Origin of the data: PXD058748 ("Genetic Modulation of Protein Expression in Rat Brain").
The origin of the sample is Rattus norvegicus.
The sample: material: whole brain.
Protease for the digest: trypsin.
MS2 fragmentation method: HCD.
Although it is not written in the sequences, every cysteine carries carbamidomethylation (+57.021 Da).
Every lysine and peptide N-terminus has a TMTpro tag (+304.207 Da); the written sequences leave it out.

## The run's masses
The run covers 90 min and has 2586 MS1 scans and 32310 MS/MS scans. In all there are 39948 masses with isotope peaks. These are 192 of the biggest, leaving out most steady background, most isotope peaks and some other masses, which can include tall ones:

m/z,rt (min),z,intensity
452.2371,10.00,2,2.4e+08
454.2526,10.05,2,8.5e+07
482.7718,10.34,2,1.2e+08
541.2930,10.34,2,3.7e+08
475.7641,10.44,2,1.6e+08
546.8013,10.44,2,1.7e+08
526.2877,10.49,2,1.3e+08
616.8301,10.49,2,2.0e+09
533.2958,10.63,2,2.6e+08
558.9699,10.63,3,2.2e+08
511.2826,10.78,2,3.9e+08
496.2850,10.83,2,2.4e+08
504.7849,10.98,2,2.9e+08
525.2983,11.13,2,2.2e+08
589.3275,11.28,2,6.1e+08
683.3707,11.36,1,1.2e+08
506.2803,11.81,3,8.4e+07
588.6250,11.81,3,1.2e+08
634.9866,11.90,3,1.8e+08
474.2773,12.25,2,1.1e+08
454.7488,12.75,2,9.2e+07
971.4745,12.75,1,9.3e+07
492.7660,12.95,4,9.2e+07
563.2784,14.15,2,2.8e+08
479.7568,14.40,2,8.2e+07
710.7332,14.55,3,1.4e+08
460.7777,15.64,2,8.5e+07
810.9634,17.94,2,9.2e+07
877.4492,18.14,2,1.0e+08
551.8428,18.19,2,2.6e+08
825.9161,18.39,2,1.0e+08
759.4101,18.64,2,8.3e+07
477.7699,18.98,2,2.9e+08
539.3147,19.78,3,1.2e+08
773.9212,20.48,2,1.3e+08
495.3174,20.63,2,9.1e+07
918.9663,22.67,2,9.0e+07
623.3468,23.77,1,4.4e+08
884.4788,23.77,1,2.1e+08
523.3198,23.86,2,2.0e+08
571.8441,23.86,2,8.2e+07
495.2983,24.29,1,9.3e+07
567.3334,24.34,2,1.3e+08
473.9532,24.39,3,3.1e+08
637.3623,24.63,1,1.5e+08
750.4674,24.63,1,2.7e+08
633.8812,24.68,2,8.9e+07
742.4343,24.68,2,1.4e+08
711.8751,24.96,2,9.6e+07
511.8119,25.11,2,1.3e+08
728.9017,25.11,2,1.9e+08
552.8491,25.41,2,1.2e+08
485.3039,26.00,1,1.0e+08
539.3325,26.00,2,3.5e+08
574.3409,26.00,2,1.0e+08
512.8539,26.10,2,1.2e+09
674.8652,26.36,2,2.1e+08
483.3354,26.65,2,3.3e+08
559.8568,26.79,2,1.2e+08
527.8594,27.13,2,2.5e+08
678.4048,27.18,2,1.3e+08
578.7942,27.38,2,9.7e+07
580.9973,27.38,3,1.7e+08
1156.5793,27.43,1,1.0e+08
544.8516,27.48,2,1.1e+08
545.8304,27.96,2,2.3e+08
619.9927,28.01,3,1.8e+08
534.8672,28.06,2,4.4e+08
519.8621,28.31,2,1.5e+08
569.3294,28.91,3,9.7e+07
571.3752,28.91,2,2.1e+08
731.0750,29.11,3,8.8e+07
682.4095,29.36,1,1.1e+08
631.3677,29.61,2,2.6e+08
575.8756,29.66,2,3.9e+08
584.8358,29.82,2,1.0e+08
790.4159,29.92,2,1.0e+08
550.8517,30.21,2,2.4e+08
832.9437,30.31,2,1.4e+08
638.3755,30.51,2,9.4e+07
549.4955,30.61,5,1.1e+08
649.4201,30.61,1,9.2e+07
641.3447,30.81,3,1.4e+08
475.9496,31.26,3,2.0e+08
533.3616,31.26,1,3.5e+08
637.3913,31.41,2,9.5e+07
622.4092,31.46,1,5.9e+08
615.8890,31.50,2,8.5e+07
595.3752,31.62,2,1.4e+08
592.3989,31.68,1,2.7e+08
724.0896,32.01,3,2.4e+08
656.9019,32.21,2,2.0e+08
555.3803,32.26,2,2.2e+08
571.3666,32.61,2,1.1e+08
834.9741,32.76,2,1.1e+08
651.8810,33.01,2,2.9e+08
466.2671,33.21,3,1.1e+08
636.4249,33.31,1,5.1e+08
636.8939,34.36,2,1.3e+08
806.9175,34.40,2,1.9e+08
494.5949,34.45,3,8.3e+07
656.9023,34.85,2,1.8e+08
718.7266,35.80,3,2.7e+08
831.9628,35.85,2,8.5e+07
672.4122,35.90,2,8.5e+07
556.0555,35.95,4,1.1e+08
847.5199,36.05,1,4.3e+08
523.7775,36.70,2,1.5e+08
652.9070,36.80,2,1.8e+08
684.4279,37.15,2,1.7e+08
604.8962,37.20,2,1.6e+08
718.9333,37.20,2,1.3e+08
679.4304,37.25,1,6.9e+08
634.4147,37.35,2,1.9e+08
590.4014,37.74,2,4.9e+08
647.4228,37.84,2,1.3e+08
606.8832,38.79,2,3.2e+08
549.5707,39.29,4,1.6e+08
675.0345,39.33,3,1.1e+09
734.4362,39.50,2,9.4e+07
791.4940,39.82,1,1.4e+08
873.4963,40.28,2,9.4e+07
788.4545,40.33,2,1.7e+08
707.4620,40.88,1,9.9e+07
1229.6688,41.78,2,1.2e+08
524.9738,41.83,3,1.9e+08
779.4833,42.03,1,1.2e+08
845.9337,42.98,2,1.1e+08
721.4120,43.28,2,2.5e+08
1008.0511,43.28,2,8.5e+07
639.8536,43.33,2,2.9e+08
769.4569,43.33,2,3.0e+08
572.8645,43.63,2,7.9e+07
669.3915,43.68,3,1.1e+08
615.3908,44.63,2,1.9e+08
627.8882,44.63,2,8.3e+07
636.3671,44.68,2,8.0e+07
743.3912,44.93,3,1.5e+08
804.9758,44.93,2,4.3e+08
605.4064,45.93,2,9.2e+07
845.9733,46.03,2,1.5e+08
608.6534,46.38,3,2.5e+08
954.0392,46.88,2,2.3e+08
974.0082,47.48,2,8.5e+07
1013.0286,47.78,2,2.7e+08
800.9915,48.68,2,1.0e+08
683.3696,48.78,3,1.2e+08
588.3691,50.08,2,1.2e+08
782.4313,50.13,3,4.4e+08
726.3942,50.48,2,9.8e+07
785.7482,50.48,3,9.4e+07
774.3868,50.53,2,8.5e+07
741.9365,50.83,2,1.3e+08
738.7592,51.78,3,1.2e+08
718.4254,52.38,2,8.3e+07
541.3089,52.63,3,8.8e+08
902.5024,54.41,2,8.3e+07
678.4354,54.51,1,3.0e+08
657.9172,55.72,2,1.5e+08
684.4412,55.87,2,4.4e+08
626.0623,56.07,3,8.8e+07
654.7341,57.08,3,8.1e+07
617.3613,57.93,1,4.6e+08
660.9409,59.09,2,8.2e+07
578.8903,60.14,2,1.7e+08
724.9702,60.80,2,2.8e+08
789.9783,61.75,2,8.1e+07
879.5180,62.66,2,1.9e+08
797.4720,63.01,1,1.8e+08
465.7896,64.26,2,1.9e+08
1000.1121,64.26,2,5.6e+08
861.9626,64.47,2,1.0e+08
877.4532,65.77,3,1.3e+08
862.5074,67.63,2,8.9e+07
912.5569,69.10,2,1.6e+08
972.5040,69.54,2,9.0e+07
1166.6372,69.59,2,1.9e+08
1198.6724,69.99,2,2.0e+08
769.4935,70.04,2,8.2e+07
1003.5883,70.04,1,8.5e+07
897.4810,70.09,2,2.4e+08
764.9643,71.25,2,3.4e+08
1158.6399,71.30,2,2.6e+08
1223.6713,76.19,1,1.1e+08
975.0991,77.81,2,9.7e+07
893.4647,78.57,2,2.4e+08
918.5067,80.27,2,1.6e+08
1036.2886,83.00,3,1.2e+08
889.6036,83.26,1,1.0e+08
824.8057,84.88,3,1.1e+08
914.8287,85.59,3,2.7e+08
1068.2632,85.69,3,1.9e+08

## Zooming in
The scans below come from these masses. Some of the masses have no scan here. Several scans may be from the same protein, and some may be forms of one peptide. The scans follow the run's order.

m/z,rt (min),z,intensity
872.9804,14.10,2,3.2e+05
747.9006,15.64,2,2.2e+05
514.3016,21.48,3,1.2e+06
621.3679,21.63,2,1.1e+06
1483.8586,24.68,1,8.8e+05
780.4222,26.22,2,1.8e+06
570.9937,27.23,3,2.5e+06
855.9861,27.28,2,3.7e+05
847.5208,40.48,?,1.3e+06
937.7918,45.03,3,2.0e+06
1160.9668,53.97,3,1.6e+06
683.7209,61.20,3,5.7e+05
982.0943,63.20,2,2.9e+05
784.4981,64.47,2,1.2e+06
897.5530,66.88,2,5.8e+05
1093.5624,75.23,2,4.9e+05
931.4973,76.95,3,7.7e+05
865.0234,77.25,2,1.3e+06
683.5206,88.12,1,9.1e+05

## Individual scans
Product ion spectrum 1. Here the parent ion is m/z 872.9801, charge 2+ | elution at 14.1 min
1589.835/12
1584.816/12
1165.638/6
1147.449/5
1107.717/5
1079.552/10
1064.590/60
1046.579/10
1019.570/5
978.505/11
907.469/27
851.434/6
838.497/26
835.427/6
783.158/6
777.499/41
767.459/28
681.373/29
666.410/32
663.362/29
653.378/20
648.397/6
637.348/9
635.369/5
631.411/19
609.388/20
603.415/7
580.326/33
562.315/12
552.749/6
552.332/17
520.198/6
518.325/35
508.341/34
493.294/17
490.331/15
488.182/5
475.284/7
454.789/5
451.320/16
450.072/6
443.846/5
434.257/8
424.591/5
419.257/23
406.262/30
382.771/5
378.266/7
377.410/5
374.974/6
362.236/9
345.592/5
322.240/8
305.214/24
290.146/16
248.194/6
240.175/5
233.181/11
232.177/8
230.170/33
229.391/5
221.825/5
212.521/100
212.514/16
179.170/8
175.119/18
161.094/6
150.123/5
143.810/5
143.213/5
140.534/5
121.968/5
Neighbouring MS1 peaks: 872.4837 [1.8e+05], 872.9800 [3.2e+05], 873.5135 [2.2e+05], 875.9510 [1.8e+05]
Suggested sequence: TSSTPEATGTGK, probability 99%
Source protein: PYM homolog 1, exon junction complex associated factor (Pym1, D3ZGY1)
Fragment matches:
305.21 → cleaved tag
378.27 → a1
406.26 → b1
451.32 → y1
475.28 → b2-H2O
490.33 → y2-H2O
493.29 → b2
508.34 → y2
552.33 → a3
562.32 → b3-H2O
580.33 → b3
609.39 → y3
648.40 → y4-H2O
653.38 → a4
663.36 → b4-H2O
666.41 → y4
681.37 → b4
767.46 → y5
838.50 → y6
907.47 → b6
978.51 → b7
1046.58 → y8-H2O
1064.59 → y8
1079.55 → b8
1165.64 → y9

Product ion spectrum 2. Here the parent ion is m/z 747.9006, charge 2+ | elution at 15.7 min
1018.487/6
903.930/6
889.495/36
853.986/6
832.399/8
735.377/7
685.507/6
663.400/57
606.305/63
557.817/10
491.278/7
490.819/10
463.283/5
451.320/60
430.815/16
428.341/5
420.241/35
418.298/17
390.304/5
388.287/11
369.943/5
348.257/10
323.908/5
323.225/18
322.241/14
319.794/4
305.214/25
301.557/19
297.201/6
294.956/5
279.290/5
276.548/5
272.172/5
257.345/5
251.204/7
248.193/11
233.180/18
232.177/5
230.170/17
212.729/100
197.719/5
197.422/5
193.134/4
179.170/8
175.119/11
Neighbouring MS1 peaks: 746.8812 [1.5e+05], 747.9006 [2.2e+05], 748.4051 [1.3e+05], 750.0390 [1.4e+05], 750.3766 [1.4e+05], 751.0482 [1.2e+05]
Suggested sequence: DADPEPDK, probability 85%; else anything else, probability 15%
Source protein: Diacylglycerol kinase zeta (Dgkz, O08560)
Fragment matches:
305.21 → cleaved tag
420.24 → b1
451.32 → y1
463.28 → a2
491.28 → b2
606.31 → b3
663.40 → y3
832.40 → b5
889.50 → y5

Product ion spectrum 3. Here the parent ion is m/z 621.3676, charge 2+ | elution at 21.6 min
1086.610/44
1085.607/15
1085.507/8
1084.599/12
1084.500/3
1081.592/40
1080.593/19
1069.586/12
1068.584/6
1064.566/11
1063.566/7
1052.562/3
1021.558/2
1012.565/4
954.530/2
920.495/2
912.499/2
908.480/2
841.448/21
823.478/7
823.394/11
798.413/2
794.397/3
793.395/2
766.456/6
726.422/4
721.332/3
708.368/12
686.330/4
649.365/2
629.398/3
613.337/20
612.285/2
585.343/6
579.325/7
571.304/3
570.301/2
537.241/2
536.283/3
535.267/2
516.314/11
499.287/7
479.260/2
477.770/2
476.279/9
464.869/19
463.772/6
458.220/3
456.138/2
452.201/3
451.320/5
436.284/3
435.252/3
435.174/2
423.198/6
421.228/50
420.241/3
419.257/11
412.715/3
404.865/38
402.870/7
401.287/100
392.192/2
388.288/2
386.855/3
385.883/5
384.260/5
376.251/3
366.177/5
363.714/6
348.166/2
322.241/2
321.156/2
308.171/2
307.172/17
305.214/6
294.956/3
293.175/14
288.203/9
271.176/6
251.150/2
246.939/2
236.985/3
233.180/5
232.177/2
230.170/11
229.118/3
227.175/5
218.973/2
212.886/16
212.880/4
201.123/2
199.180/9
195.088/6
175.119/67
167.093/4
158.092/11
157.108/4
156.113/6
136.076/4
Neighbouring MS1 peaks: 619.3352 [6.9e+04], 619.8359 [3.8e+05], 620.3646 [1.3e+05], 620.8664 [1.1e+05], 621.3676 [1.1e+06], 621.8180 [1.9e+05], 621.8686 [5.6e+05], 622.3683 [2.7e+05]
Suggested sequence: NGHIDIIR, probability 99%
Source protein: Caskin-1 (Caskin1, Q8VHK2)
Fragment matches:
157.11 → y1-H2O
158.09 → y1-NH3
167.09 → int. GH-CO
175.12 → y1
195.09 → int. GH
199.18 → int. II-CO
201.12 → int. ID-CO
227.18 → int. II
229.12 → int. ID
251.15 → int. HI
271.18 → y2-NH3
288.20 → y2
305.21 → cleaved tag
308.17 → int. GHI
363.71 → b4 2+
366.18 → int. HID
384.26 → y3-NH3
401.29 → y3
412.72 → b5-NH3 2+
419.26 → b1
421.23 → b5 2+
423.20 → int. GHID
476.28 → b2
477.77 → b6 2+
479.26 → int. HIDI
499.29 → y4-NH3
516.31 → y4
585.34 → a3
613.34 → b3
629.40 → y5
726.42 → b4
766.46 → y6
823.48 → y7
841.45 → b5
954.53 → b6

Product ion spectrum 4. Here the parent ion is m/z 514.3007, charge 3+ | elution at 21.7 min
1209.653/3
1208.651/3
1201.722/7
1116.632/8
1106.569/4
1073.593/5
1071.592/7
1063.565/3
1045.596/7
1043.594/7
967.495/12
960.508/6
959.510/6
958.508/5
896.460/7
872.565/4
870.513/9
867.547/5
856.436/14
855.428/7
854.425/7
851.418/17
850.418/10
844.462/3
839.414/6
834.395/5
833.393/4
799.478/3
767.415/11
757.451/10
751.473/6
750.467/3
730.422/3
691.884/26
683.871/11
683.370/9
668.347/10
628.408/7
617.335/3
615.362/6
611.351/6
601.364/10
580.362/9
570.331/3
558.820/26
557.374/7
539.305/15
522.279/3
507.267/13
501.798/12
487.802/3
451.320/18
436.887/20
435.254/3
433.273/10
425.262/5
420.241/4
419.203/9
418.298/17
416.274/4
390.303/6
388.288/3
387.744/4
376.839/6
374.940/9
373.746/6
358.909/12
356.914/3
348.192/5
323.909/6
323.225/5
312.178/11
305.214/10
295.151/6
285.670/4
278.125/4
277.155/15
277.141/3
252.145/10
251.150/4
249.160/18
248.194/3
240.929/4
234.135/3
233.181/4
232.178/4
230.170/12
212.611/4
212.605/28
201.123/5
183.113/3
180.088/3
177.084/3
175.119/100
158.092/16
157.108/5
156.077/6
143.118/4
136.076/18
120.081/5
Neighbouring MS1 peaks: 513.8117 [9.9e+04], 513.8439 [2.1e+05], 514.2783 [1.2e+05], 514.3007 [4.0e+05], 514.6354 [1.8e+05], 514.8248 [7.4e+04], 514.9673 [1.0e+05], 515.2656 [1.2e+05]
Suggested sequence: LRAEVENLHR, probability 99%
Source protein: Myelin-oligodendrocyte glycoprotein (Mog, Q63345)
Fragment matches:
157.11 → y1-H2O
158.09 → y1-NH3
175.12 → y1
295.15 → y2-NH3
305.21 → cleaved tag
312.18 → y2
323.23 → b3 2+
387.74 → b4 2+
390.30 → a1
418.30 → b1
425.26 → y3
501.80 → b6 2+
522.28 → y4-NH3
539.31 → y4
557.37 → b2-NH3
558.82 → b7 2+
615.36 → b8 2+
628.41 → b3-NH3
668.35 → y5
757.45 → b4-NH3
767.42 → y6
896.46 → y7
967.50 → y8
1106.57 → y9-NH3
1116.63 → b7

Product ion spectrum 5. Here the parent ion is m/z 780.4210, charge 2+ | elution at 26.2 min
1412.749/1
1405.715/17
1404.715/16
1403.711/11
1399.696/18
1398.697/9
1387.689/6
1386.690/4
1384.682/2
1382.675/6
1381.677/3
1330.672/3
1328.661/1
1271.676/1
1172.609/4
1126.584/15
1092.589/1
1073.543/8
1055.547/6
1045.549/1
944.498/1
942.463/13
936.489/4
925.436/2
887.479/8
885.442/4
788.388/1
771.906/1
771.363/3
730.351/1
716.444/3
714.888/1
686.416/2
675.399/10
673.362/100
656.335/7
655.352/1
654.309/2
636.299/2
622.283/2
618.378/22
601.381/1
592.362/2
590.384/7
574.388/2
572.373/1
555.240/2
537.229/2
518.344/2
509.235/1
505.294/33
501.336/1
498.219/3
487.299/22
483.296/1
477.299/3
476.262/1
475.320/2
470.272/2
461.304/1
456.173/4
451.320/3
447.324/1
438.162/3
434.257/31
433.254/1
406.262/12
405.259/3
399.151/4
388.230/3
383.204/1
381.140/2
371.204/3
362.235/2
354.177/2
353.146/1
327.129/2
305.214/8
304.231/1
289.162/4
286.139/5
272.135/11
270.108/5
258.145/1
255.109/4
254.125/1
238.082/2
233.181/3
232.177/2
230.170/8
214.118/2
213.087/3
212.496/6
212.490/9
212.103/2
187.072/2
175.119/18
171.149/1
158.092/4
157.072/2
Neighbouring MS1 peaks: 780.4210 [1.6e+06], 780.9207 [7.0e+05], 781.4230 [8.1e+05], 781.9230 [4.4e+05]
Suggested sequence: EAIGPDGEVVNR, probability 99%
Source protein: Caskin-1 (Caskin1, Q8VHK2)
Fragment matches:
158.09 → y1-NH3
175.12 → y1
187.07 → int. GE
213.09 → int. PD
214.12 → int. VN
270.11 → int. GPD
272.14 → y2-NH3
286.14 → int. GEV
289.16 → y2
305.21 → cleaved tag
327.13 → int. GPDG
371.20 → y3-NH3
388.23 → y3
399.15 → int. PDGE
406.26 → a1
434.26 → b1
470.27 → y4-NH3
477.30 → a2
487.30 → y4
498.22 → int. PDGEV
505.29 → b2
590.38 → a3
618.38 → b3
655.35 → y6-H2O
656.34 → y6-NH3
673.36 → y6
675.40 → b4
771.36 → y7-NH3
771.91 → p-NH3 2+
788.39 → y7
885.44 → y8
887.48 → b6
925.44 → y9-NH3
942.46 → y9
944.50 → b7
1045.55 → a8
1055.55 → y10
1073.54 → b8
1126.58 → y11
1172.61 → b9
1271.68 → b10

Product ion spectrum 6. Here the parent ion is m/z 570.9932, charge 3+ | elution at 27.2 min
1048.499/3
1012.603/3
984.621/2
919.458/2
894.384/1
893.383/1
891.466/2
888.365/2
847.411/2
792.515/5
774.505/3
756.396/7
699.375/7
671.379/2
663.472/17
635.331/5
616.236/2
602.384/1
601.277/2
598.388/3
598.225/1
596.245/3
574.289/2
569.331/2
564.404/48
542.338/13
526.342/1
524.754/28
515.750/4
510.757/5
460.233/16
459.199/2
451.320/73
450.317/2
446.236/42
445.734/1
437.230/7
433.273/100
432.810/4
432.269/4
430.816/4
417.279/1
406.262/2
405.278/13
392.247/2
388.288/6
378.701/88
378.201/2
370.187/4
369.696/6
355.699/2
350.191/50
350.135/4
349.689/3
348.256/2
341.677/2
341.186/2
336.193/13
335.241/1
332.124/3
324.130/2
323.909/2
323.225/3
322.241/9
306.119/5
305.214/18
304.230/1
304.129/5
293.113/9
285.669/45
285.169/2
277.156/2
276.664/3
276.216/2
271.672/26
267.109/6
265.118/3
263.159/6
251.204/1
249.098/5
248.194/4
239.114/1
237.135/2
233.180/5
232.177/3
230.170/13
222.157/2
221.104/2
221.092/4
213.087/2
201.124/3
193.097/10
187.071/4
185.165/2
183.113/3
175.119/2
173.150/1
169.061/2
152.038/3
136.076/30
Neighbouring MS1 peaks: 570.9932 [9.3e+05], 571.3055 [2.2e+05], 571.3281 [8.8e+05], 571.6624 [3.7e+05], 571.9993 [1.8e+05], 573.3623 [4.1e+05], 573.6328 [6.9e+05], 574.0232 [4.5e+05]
Suggested sequence: QHEGYEVLK, probability 99%
Source protein: Complement C1q like 3 (C1ql3, A0ABK0LS50)
Fragment matches:
136.08 → imm(Y)
169.06 → int. EG-H2O
187.07 → int. EG
193.10 → int. GY-CO
221.09 → int. GY
239.11 → int. HE-CO
249.10 → int. HE-H2O
265.12 → int. YE-CO
267.11 → int. HE
276.66 → b2-H2O 2+
277.16 → b2-NH3 2+
285.67 → b2 2+
293.11 → int. YE
305.21 → cleaved tag
306.12 → int. HEG-H2O
324.13 → int. HEG
332.12 → int. EGY-H2O
341.19 → b3-H2O 2+
341.68 → b3-NH3 2+
350.14 → int. EGY
350.19 → b3 2+
369.70 → b4-H2O 2+
370.19 → b4-NH3 2+
378.70 → b4 2+
405.28 → a1
433.27 → b1
451.32 → y1
460.23 → b5 2+
515.75 → b6-H2O 2+
524.75 → b6 2+
542.34 → a2
564.40 → y2
574.29 → b7 2+
663.47 → y3
671.38 → a3
699.38 → b3
756.40 → b4
774.51 → y4-H2O
792.52 → y4
891.47 → a5
919.46 → b5
1012.60 → y6
1048.50 → b6

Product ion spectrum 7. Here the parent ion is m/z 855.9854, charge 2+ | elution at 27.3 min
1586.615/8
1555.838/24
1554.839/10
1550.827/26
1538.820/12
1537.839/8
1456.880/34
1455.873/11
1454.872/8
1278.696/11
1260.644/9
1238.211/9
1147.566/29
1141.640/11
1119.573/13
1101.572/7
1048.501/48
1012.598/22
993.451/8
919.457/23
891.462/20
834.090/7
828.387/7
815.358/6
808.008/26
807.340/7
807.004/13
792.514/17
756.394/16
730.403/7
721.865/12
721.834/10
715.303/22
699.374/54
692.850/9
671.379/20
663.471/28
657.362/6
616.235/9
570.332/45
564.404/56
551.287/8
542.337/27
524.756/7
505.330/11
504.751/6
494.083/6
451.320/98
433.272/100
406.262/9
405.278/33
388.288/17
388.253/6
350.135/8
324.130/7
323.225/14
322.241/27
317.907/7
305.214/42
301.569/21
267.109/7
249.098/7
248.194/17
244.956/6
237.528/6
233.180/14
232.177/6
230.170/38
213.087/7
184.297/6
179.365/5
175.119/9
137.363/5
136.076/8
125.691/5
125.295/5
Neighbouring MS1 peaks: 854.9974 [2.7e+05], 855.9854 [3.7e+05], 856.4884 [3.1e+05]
Same neutral mass as scan 6, at another charge and at about the same time. Shared peaks include scan 6's b5, b6, b6 2+, y1, y2, y3, y4 and y6.
Suggested sequence: QHEGYEVLK, probability 99%
Source protein: Complement C1q like 3 (C1ql3, A0ABK0LS50)
Fragment matches:
136.08 → imm(Y)
249.10 → int. HE-H2O
267.11 → int. HE
305.21 → cleaved tag
324.13 → int. HEG
350.14 → int. EGY
405.28 → a1
433.27 → b1
451.32 → y1
524.76 → b6 2+
542.34 → a2
564.40 → y2
570.33 → b2
663.47 → y3
671.38 → a3
699.37 → b3
756.39 → b4
792.51 → y4
891.46 → a5
919.46 → b5
1012.60 → y6
1048.50 → b6
1119.57 → a7
1141.64 → y7
1147.57 → b7
1260.64 → b8
1278.70 → y8

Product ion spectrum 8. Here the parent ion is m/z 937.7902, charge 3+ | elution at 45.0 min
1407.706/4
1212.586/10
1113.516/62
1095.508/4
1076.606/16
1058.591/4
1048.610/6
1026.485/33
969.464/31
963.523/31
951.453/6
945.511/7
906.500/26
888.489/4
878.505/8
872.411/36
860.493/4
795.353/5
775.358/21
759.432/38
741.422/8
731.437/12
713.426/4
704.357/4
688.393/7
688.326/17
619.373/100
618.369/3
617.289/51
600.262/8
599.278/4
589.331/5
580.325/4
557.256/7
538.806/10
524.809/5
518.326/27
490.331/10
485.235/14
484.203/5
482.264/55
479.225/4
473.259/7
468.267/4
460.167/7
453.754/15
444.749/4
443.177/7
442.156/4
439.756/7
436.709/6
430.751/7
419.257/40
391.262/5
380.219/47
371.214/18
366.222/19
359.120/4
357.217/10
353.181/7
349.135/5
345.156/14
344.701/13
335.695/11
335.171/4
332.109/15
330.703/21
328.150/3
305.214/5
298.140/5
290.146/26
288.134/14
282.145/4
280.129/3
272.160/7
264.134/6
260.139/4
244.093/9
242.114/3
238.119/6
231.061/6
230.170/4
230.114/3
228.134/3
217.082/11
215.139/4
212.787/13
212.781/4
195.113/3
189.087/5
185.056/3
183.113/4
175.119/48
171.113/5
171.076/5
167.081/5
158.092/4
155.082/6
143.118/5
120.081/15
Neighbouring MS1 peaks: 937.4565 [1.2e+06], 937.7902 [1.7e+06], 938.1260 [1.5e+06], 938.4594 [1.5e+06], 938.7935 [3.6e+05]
Suggested sequence: NVM[Oxidation]SAFGLTDDQVSGPPSAPTEDR, probability 99%
Source protein: RCG52996, isoform CRA_a (Tfg, Q6AYR1)
Fragment matches:
120.08 → imm(F)
158.09 → y1-NH3
175.12 → y1
242.11 → int. SGP
264.13 → int. PPS-H2O
272.16 → int. GLT
282.15 → int. PPS
290.15 → y2
305.21 → cleaved tag
328.15 → int. PTE
332.11 → int. TDD
353.18 → int. PPSA
359.12 → int. DDQ
391.26 → a1
419.26 → b1
436.71 → y8 2+
443.18 → int. PTED
460.17 → int. TDDQ
485.24 → y9 2+
490.33 → a2
518.33 → b2
599.28 → y5-H2O
600.26 → y5-NH3
617.29 → y5
688.33 → y6
688.39 → b4-CH4SO
759.43 → b5-CH4SO
775.36 → y7
872.41 → y8
906.50 → b6-CH4SO
951.45 → y9-H2O
963.52 → b7-CH4SO
969.46 → y9
1026.49 → y10
1076.61 → b8-CH4SO
1095.51 → y11-H2O
1113.52 → y11
1212.59 → y12
1407.71 → b11-CH4SO

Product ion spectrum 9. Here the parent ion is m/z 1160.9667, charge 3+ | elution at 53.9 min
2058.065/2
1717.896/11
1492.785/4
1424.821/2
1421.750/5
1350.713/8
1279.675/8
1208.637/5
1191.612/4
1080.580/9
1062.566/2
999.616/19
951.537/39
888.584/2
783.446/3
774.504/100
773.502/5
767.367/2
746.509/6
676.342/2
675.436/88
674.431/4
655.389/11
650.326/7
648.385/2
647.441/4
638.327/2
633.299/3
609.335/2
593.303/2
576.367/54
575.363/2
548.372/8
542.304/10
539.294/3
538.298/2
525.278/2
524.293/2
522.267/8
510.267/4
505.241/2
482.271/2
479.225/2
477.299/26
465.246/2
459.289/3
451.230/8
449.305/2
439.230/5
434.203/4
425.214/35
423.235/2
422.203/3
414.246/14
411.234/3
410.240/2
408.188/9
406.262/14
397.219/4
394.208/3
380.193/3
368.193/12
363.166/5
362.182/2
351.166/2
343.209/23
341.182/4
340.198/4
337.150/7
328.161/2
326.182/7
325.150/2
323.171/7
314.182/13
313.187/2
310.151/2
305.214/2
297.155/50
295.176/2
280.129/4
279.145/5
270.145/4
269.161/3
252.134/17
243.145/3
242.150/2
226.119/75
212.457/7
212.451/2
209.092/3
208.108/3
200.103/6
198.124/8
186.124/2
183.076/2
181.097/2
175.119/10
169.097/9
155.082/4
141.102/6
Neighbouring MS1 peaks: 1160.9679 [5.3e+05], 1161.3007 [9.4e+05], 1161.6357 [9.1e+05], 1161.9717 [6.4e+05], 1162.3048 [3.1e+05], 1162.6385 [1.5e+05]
Suggested sequence: TAVVVPQPQAQPATAPQAAAAQEPAQIQAPAR, probability 99%
Source protein: a variant or close relative of AP2-associated protein kinase 1 (Aak1, P0C1X8)
Fragment matches:
141.10 → int. PA-CO
169.10 → int. PA
175.12 → y1
198.12 → int. PQ-CO
200.10 → int. QA
226.12 → int. PQ
242.15 → int. QI
252.13 → int. PAT-H2O
270.15 → int. PAT
297.16 → int. PQA
305.21 → cleaved tag
313.19 → int. AQI
323.17 → int. PQP
326.18 → y3-NH3
328.16 → int. QAQ
341.18 → int. PATA
343.21 → y3
368.19 → int. AQPA
397.22 → y4-NH3
406.26 → b1
410.24 → int. PAQI
414.25 → y4
425.21 → int. QPQA
439.23 → int. PQAAA
449.31 → a2
451.23 → int. PQPQ
459.29 → b2-H2O
477.30 → b2
510.27 → int. PQAAAA
522.27 → int. PQPQA
525.28 → y5-NH3
538.30 → int. PAQIQ
542.30 → y5
548.37 → a3
576.37 → b3
593.30 → int. PQAQPA
609.34 → int. PAQIQA
647.44 → a4
650.33 → int. PQPQAQ
655.39 → y6
675.44 → b4
746.51 → a5
774.50 → b5
783.45 → y7
951.54 → y9
999.62 → b7
1062.57 → y10-H2O
1080.58 → y10
1191.61 → y11-NH3
1208.64 → y11
1279.68 → y12
1350.71 → y13
1421.75 → y14
1492.79 → y15
1717.90 → y17
2058.07 → y21

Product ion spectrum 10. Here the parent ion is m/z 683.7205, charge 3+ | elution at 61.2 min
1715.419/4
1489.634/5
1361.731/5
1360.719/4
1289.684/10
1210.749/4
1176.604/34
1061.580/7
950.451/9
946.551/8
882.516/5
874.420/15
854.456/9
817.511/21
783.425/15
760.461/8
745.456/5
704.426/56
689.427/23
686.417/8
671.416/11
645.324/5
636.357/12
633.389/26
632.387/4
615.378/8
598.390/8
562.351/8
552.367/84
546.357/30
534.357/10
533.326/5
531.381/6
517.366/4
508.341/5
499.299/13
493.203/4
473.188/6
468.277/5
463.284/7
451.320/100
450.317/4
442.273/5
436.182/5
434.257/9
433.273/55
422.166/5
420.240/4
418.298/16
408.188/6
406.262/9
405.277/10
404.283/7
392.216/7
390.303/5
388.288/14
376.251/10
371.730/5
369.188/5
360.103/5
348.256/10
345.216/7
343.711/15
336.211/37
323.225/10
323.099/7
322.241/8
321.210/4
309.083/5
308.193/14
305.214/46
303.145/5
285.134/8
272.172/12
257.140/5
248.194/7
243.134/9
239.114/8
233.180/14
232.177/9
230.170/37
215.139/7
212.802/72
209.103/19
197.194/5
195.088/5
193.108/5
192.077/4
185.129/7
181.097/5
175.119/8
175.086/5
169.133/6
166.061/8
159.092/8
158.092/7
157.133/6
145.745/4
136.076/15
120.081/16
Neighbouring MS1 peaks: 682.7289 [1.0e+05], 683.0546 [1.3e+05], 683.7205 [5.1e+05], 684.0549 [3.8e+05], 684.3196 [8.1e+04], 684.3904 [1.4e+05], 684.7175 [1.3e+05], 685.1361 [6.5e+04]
Suggested sequence: QISALEDDLAHTK, probability 99%
Source protein: Nuclear distribution protein nudE homolog 1 (Nde1, Q9ES39)
Fragment matches:
157.13 → int. AL-CO
185.13 → int. AL
209.10 → int. AH
215.14 → int. LE-CO
239.11 → int. HT
243.13 → int. LE
305.21 → cleaved tag
336.21 → y3-H2O 2+
345.22 → y3 2+
360.10 → int. EDD
371.73 → y4-H2O 2+
405.28 → a1
433.27 → b1
451.32 → y1
473.19 → int. LEDD
534.36 → y2-H2O
546.36 → b2
552.37 → y2
615.38 → b3-H2O
633.39 → b3
671.42 → y3-H2O
686.42 → b4-H2O
689.43 → y3
704.43 → b4
760.46 → y4
817.51 → b5
946.55 → b6
1061.58 → b7
1176.60 → b8
1289.68 → b9
1360.72 → b10
1361.73 → b10 13C

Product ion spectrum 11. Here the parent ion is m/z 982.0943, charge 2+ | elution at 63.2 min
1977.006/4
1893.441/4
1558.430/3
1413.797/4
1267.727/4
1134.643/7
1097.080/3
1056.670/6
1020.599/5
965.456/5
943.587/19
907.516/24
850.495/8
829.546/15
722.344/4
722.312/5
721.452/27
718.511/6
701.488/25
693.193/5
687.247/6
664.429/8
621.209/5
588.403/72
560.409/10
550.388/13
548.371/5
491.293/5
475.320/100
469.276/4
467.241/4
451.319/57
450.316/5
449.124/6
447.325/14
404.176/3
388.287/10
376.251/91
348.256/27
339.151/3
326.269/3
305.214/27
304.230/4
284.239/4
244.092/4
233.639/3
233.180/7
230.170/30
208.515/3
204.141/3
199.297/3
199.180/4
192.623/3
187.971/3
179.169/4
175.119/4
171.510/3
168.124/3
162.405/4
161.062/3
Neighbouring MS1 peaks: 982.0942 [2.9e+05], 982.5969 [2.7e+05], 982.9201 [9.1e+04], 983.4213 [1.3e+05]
Suggested sequence: AVILQNIGEGNVK, probability 99%
Source protein: Hephaestin (Heph, Q920H8)
Fragment matches:
244.09 → int. GEG
305.21 → cleaved tag
348.26 → a1
376.25 → b1
447.33 → a2
451.32 → y1
469.28 → int. ILQN
475.32 → b2
550.39 → y2
560.41 → a3
588.40 → b3
664.43 → y3
701.49 → b4
721.45 → y4
829.55 → b5
850.50 → y5
907.52 → y6
943.59 → b6
1020.60 → y7
1056.67 → b7
1134.64 → y8
1413.80 → b11

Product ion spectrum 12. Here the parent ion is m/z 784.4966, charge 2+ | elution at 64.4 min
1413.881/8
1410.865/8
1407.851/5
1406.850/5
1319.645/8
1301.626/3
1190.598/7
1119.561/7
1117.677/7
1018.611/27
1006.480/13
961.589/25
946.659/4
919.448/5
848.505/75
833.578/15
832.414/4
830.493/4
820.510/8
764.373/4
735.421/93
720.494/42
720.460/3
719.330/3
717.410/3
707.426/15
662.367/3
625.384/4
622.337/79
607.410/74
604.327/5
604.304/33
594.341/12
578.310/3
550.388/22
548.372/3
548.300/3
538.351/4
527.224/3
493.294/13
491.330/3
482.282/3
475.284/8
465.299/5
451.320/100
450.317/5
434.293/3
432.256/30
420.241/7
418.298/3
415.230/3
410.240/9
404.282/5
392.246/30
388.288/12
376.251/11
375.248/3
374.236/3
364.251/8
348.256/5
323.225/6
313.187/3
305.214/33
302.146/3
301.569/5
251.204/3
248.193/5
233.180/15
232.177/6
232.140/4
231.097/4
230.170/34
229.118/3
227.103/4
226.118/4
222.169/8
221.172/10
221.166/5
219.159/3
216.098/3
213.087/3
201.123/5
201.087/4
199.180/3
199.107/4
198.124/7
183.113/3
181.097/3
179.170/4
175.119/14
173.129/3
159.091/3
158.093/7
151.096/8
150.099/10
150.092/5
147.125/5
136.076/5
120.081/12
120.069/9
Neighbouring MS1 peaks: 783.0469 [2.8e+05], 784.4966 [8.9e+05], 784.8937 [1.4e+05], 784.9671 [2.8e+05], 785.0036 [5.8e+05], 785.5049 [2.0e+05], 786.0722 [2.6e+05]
Suggested sequence: STELLLGVK, probability 99%
Source protein: RPTOR independent companion of MTOR, complex 2 (Rictor, A0A8I5ZNG4)
Fragment matches:
213.09 → int. TE-H2O
231.10 → int. TE
305.21 → cleaved tag
364.25 → a1
392.25 → b1
434.29 → y1-NH3
451.32 → y1
465.30 → a2
475.28 → b2-H2O
493.29 → b2
538.35 → y7 2+
550.39 → y2
594.34 → a3
604.33 → b3-H2O
607.41 → y3
622.34 → b3
707.43 → a4
717.41 → b4-H2O
720.49 → y4
735.42 → b4
820.51 → a5
830.49 → b5-H2O
833.58 → y5
848.51 → b5
946.66 → y6
961.59 → b6
1018.61 → b7
1117.68 → b8

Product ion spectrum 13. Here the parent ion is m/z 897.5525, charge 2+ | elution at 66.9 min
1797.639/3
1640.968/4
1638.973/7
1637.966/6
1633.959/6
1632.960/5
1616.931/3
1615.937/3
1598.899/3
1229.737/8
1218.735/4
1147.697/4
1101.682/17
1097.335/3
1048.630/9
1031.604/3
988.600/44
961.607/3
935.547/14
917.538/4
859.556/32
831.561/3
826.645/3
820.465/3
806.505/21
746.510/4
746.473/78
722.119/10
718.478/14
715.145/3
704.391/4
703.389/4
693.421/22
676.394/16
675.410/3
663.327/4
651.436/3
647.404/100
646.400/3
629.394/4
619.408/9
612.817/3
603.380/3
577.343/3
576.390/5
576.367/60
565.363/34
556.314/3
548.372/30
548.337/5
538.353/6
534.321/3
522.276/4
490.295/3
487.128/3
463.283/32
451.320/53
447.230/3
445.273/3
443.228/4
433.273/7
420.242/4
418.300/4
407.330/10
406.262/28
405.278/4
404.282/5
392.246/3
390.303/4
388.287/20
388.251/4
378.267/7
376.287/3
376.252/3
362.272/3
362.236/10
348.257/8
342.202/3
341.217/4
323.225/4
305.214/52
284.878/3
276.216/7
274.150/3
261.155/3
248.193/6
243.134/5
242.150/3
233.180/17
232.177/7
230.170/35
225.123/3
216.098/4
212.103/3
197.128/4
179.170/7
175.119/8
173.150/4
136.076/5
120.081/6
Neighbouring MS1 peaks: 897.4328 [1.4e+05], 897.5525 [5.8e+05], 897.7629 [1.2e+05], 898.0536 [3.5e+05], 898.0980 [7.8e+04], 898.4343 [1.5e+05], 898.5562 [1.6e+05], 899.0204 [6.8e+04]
Suggested sequence: TGLAVLELQNK, probability 99%
Source protein: Protein strawberry notch homolog 1 (Sbno1, Q5BJL5)
Fragment matches:
225.12 → int. LE-H2O
242.15 → int. LQ
243.13 → int. LE
305.21 → cleaved tag
341.22 → int. GLAV
342.20 → int. VLE
378.27 → a1
406.26 → b1
445.27 → b2-H2O
451.32 → y1
463.28 → b2
548.34 → y2-NH3
548.37 → a3
565.36 → y2
576.37 → b3
619.41 → a4
629.39 → b4-H2O
647.40 → b4
675.41 → y3-H2O
676.39 → y3-NH3
693.42 → y3
718.48 → a5
746.47 → b5
806.51 → y4
831.56 → a6
859.56 → b6
917.54 → y5-H2O
935.55 → y5
988.60 → b7
1031.60 → y6-NH3
1048.63 → y6
1101.68 → b8
1147.70 → y7
1218.74 → y8
1229.74 → b9

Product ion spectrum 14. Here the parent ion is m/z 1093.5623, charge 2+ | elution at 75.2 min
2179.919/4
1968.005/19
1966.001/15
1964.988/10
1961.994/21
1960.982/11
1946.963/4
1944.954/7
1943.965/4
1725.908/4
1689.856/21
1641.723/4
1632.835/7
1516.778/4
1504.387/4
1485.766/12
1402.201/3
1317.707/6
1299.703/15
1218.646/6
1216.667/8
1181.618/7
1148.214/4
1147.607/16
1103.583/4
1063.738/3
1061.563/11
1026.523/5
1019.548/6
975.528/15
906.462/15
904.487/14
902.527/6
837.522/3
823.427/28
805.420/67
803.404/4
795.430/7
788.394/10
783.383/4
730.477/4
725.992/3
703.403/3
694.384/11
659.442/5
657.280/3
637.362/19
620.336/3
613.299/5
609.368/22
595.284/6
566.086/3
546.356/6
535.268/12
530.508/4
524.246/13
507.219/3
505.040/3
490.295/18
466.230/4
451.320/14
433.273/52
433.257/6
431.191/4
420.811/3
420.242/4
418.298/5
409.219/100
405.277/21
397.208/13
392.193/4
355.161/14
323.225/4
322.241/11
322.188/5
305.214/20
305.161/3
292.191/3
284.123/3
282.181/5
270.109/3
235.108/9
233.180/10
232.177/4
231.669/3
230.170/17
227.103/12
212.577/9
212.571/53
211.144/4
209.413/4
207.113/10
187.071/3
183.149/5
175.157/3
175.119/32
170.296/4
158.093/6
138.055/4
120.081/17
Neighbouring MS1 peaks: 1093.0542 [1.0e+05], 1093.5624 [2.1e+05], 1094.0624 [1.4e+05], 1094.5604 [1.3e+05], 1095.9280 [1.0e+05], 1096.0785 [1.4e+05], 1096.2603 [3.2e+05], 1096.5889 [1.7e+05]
Suggested sequence: QGFGEM[Oxidation]LQAVPLADSFR, probability 99%
Source protein: DNA repair nuclease/redox regulator APEX1 (Apex1, P43138)
Fragment matches:
120.08 → imm(F)
158.09 → y1-NH3
175.12 → y1
183.15 → int. PL-CO
187.07 → int. GE
207.11 → int. SF-CO
211.14 → int. PL
235.11 → int. SF
282.18 → int. PLA
305.16 → y2-NH3
305.21 → cleaved tag
322.19 → y2
392.19 → y3-NH3
397.21 → int. PLAD
405.28 → a1
409.22 → y3
433.27 → b1
490.30 → b2
507.22 → y4-NH3
524.25 → y4
595.28 → y5
609.37 → a3
620.34 → b3-NH3
637.36 → b3
694.38 → b4
788.39 → y7-NH3
795.43 → a5
805.42 → y7
823.43 → b5
904.49 → y8
906.46 → b6-CH4SO
975.53 → y9
1019.55 → b7-CH4SO
1061.56 → p-CH4SO 2+
1103.58 → y10
1147.61 → b8-CH4SO
1216.67 → y11
1218.65 → b9-CH4SO
1299.70 → y12-CH4SO
1317.71 → b10-CH4SO
1485.77 → y14-CH4SO
1632.84 → y15-CH4SO
1689.86 → y16-CH4SO

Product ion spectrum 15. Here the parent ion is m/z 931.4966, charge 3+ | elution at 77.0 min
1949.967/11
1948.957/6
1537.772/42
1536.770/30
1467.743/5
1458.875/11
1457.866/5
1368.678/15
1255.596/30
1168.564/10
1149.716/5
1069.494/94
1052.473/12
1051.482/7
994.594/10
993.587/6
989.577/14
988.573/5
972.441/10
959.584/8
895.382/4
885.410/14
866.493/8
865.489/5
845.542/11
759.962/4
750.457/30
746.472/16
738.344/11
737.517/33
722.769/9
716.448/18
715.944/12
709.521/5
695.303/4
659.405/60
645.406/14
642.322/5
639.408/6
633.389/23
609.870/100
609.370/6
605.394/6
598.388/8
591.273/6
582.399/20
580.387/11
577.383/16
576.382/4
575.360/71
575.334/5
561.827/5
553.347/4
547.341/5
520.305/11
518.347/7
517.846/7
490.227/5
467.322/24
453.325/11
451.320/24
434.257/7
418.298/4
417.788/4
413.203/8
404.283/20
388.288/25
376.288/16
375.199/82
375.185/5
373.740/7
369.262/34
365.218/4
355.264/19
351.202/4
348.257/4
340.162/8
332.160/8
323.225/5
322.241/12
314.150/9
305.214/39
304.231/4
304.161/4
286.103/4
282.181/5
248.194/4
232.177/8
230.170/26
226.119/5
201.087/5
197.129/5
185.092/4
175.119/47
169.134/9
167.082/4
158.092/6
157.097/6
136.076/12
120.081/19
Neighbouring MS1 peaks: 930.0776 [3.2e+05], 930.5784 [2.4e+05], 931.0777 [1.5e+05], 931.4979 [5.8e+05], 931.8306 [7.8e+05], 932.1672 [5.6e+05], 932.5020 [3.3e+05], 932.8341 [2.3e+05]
Suggested sequence: TNLIVNYLPQNM[Oxidation]TQDEFK, probability 90%
Source protein: ELAV-like protein (Elavl3, A0A8I6ATM0)
Fragment matches:
120.08 → imm(F)
136.08 → imm(Y)
305.21 → cleaved tag
451.32 → y1
520.31 → b2
598.39 → y2
605.39 → a3
633.39 → b3
746.47 → b4
845.54 → b5
959.58 → b6

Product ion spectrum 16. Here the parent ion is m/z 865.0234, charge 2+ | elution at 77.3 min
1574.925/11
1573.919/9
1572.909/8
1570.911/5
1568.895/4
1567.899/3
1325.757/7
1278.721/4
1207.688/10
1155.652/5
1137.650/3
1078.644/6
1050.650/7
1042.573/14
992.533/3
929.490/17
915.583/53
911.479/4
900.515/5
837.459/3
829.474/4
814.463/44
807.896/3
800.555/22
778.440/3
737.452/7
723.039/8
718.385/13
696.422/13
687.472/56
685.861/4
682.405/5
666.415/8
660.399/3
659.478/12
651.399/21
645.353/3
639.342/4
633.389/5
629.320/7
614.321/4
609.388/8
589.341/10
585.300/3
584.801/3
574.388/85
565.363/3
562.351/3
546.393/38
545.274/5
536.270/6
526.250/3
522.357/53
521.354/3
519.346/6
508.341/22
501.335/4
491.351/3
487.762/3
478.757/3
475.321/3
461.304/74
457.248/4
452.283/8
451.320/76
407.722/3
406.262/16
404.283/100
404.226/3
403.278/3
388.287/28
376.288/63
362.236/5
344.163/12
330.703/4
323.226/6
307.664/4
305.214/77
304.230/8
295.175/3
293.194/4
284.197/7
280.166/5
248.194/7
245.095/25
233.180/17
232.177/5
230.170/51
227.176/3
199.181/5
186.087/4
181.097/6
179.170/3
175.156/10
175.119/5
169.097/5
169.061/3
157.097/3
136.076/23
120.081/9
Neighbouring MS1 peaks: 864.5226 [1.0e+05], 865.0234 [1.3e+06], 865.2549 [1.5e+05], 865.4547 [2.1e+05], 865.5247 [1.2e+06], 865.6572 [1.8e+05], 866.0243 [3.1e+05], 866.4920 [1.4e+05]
Suggested sequence: VGLLLDYEAK, probability 99%
Source protein: SPRY domain-containing protein 4 (Spryd4, Q4FZT8)
Fragment matches:
136.08 → imm(Y)
199.18 → int. LL-CO
227.18 → int. LL
284.20 → int. GLL
305.21 → cleaved tag
376.29 → a1
404.28 → b1
451.32 → y1
461.30 → b2
522.36 → y2
546.39 → a3
574.39 → b3
633.39 → y3-H2O
651.40 → y3
659.48 → a4
687.47 → b4
800.56 → b5
814.46 → y4
911.48 → y5-H2O
915.58 → b6
929.49 → y5
1042.57 → y6
1050.65 → a7
1078.64 → b7
1137.65 → y7-H2O
1155.65 → y7
1207.69 → b8
1278.72 → b9
1325.76 → y9

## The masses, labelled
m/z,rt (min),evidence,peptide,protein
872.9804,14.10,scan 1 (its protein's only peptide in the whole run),TSSTPEATGTGK,Pym1 (rests on one peptide)
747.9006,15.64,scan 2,DADPEPDK,Dgkz
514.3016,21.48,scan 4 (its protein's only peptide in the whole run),LRAEVENLHR,Mog (rests on one peptide)
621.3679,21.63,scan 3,NGHIDIIR,Caskin1
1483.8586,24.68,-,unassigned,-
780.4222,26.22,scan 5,EAIGPDGEVVNR,Caskin1
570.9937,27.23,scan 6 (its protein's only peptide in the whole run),QHEGYEVLK,C1ql3 (rests on one peptide)
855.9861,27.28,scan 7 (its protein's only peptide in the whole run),QHEGYEVLK,C1ql3 (rests on one peptide)
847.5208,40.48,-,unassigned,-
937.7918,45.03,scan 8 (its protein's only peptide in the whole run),NVM[Oxidation]SAFGLTDDQVSGPPSAPTEDR,Tfg (rests on one peptide)
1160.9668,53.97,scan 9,TAVVVPQPQAQPATAPQAAAAQEPAQIQAPAR,a variant or close relative of Aak1
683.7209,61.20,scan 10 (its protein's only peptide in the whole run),QISALEDDLAHTK,Nde1 (rests on one peptide)
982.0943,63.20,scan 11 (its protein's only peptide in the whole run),AVILQNIGEGNVK,Heph (rests on one peptide)
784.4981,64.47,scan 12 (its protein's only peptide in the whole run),STELLLGVK,Rictor (rests on one peptide)
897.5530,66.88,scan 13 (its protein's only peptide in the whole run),TGLAVLELQNK,Sbno1 (rests on one peptide)
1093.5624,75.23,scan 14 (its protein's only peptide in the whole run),QGFGEM[Oxidation]LQAVPLADSFR,Apex1 (rests on one peptide)
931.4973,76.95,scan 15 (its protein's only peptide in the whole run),TNLIVNYLPQNM[Oxidation]TQDEFK,Elavl3 (rests on one peptide)
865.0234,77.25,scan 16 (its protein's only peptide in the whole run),VGLLLDYEAK,Spryd4 (rests on one peptide)
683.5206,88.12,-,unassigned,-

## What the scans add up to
- Scans 3 and 5: 2 peptides of Caskin-1 (Caskin1, Q8VHK2). These scans cover residues 199-206 and 1052-1063 of its 1430 residues.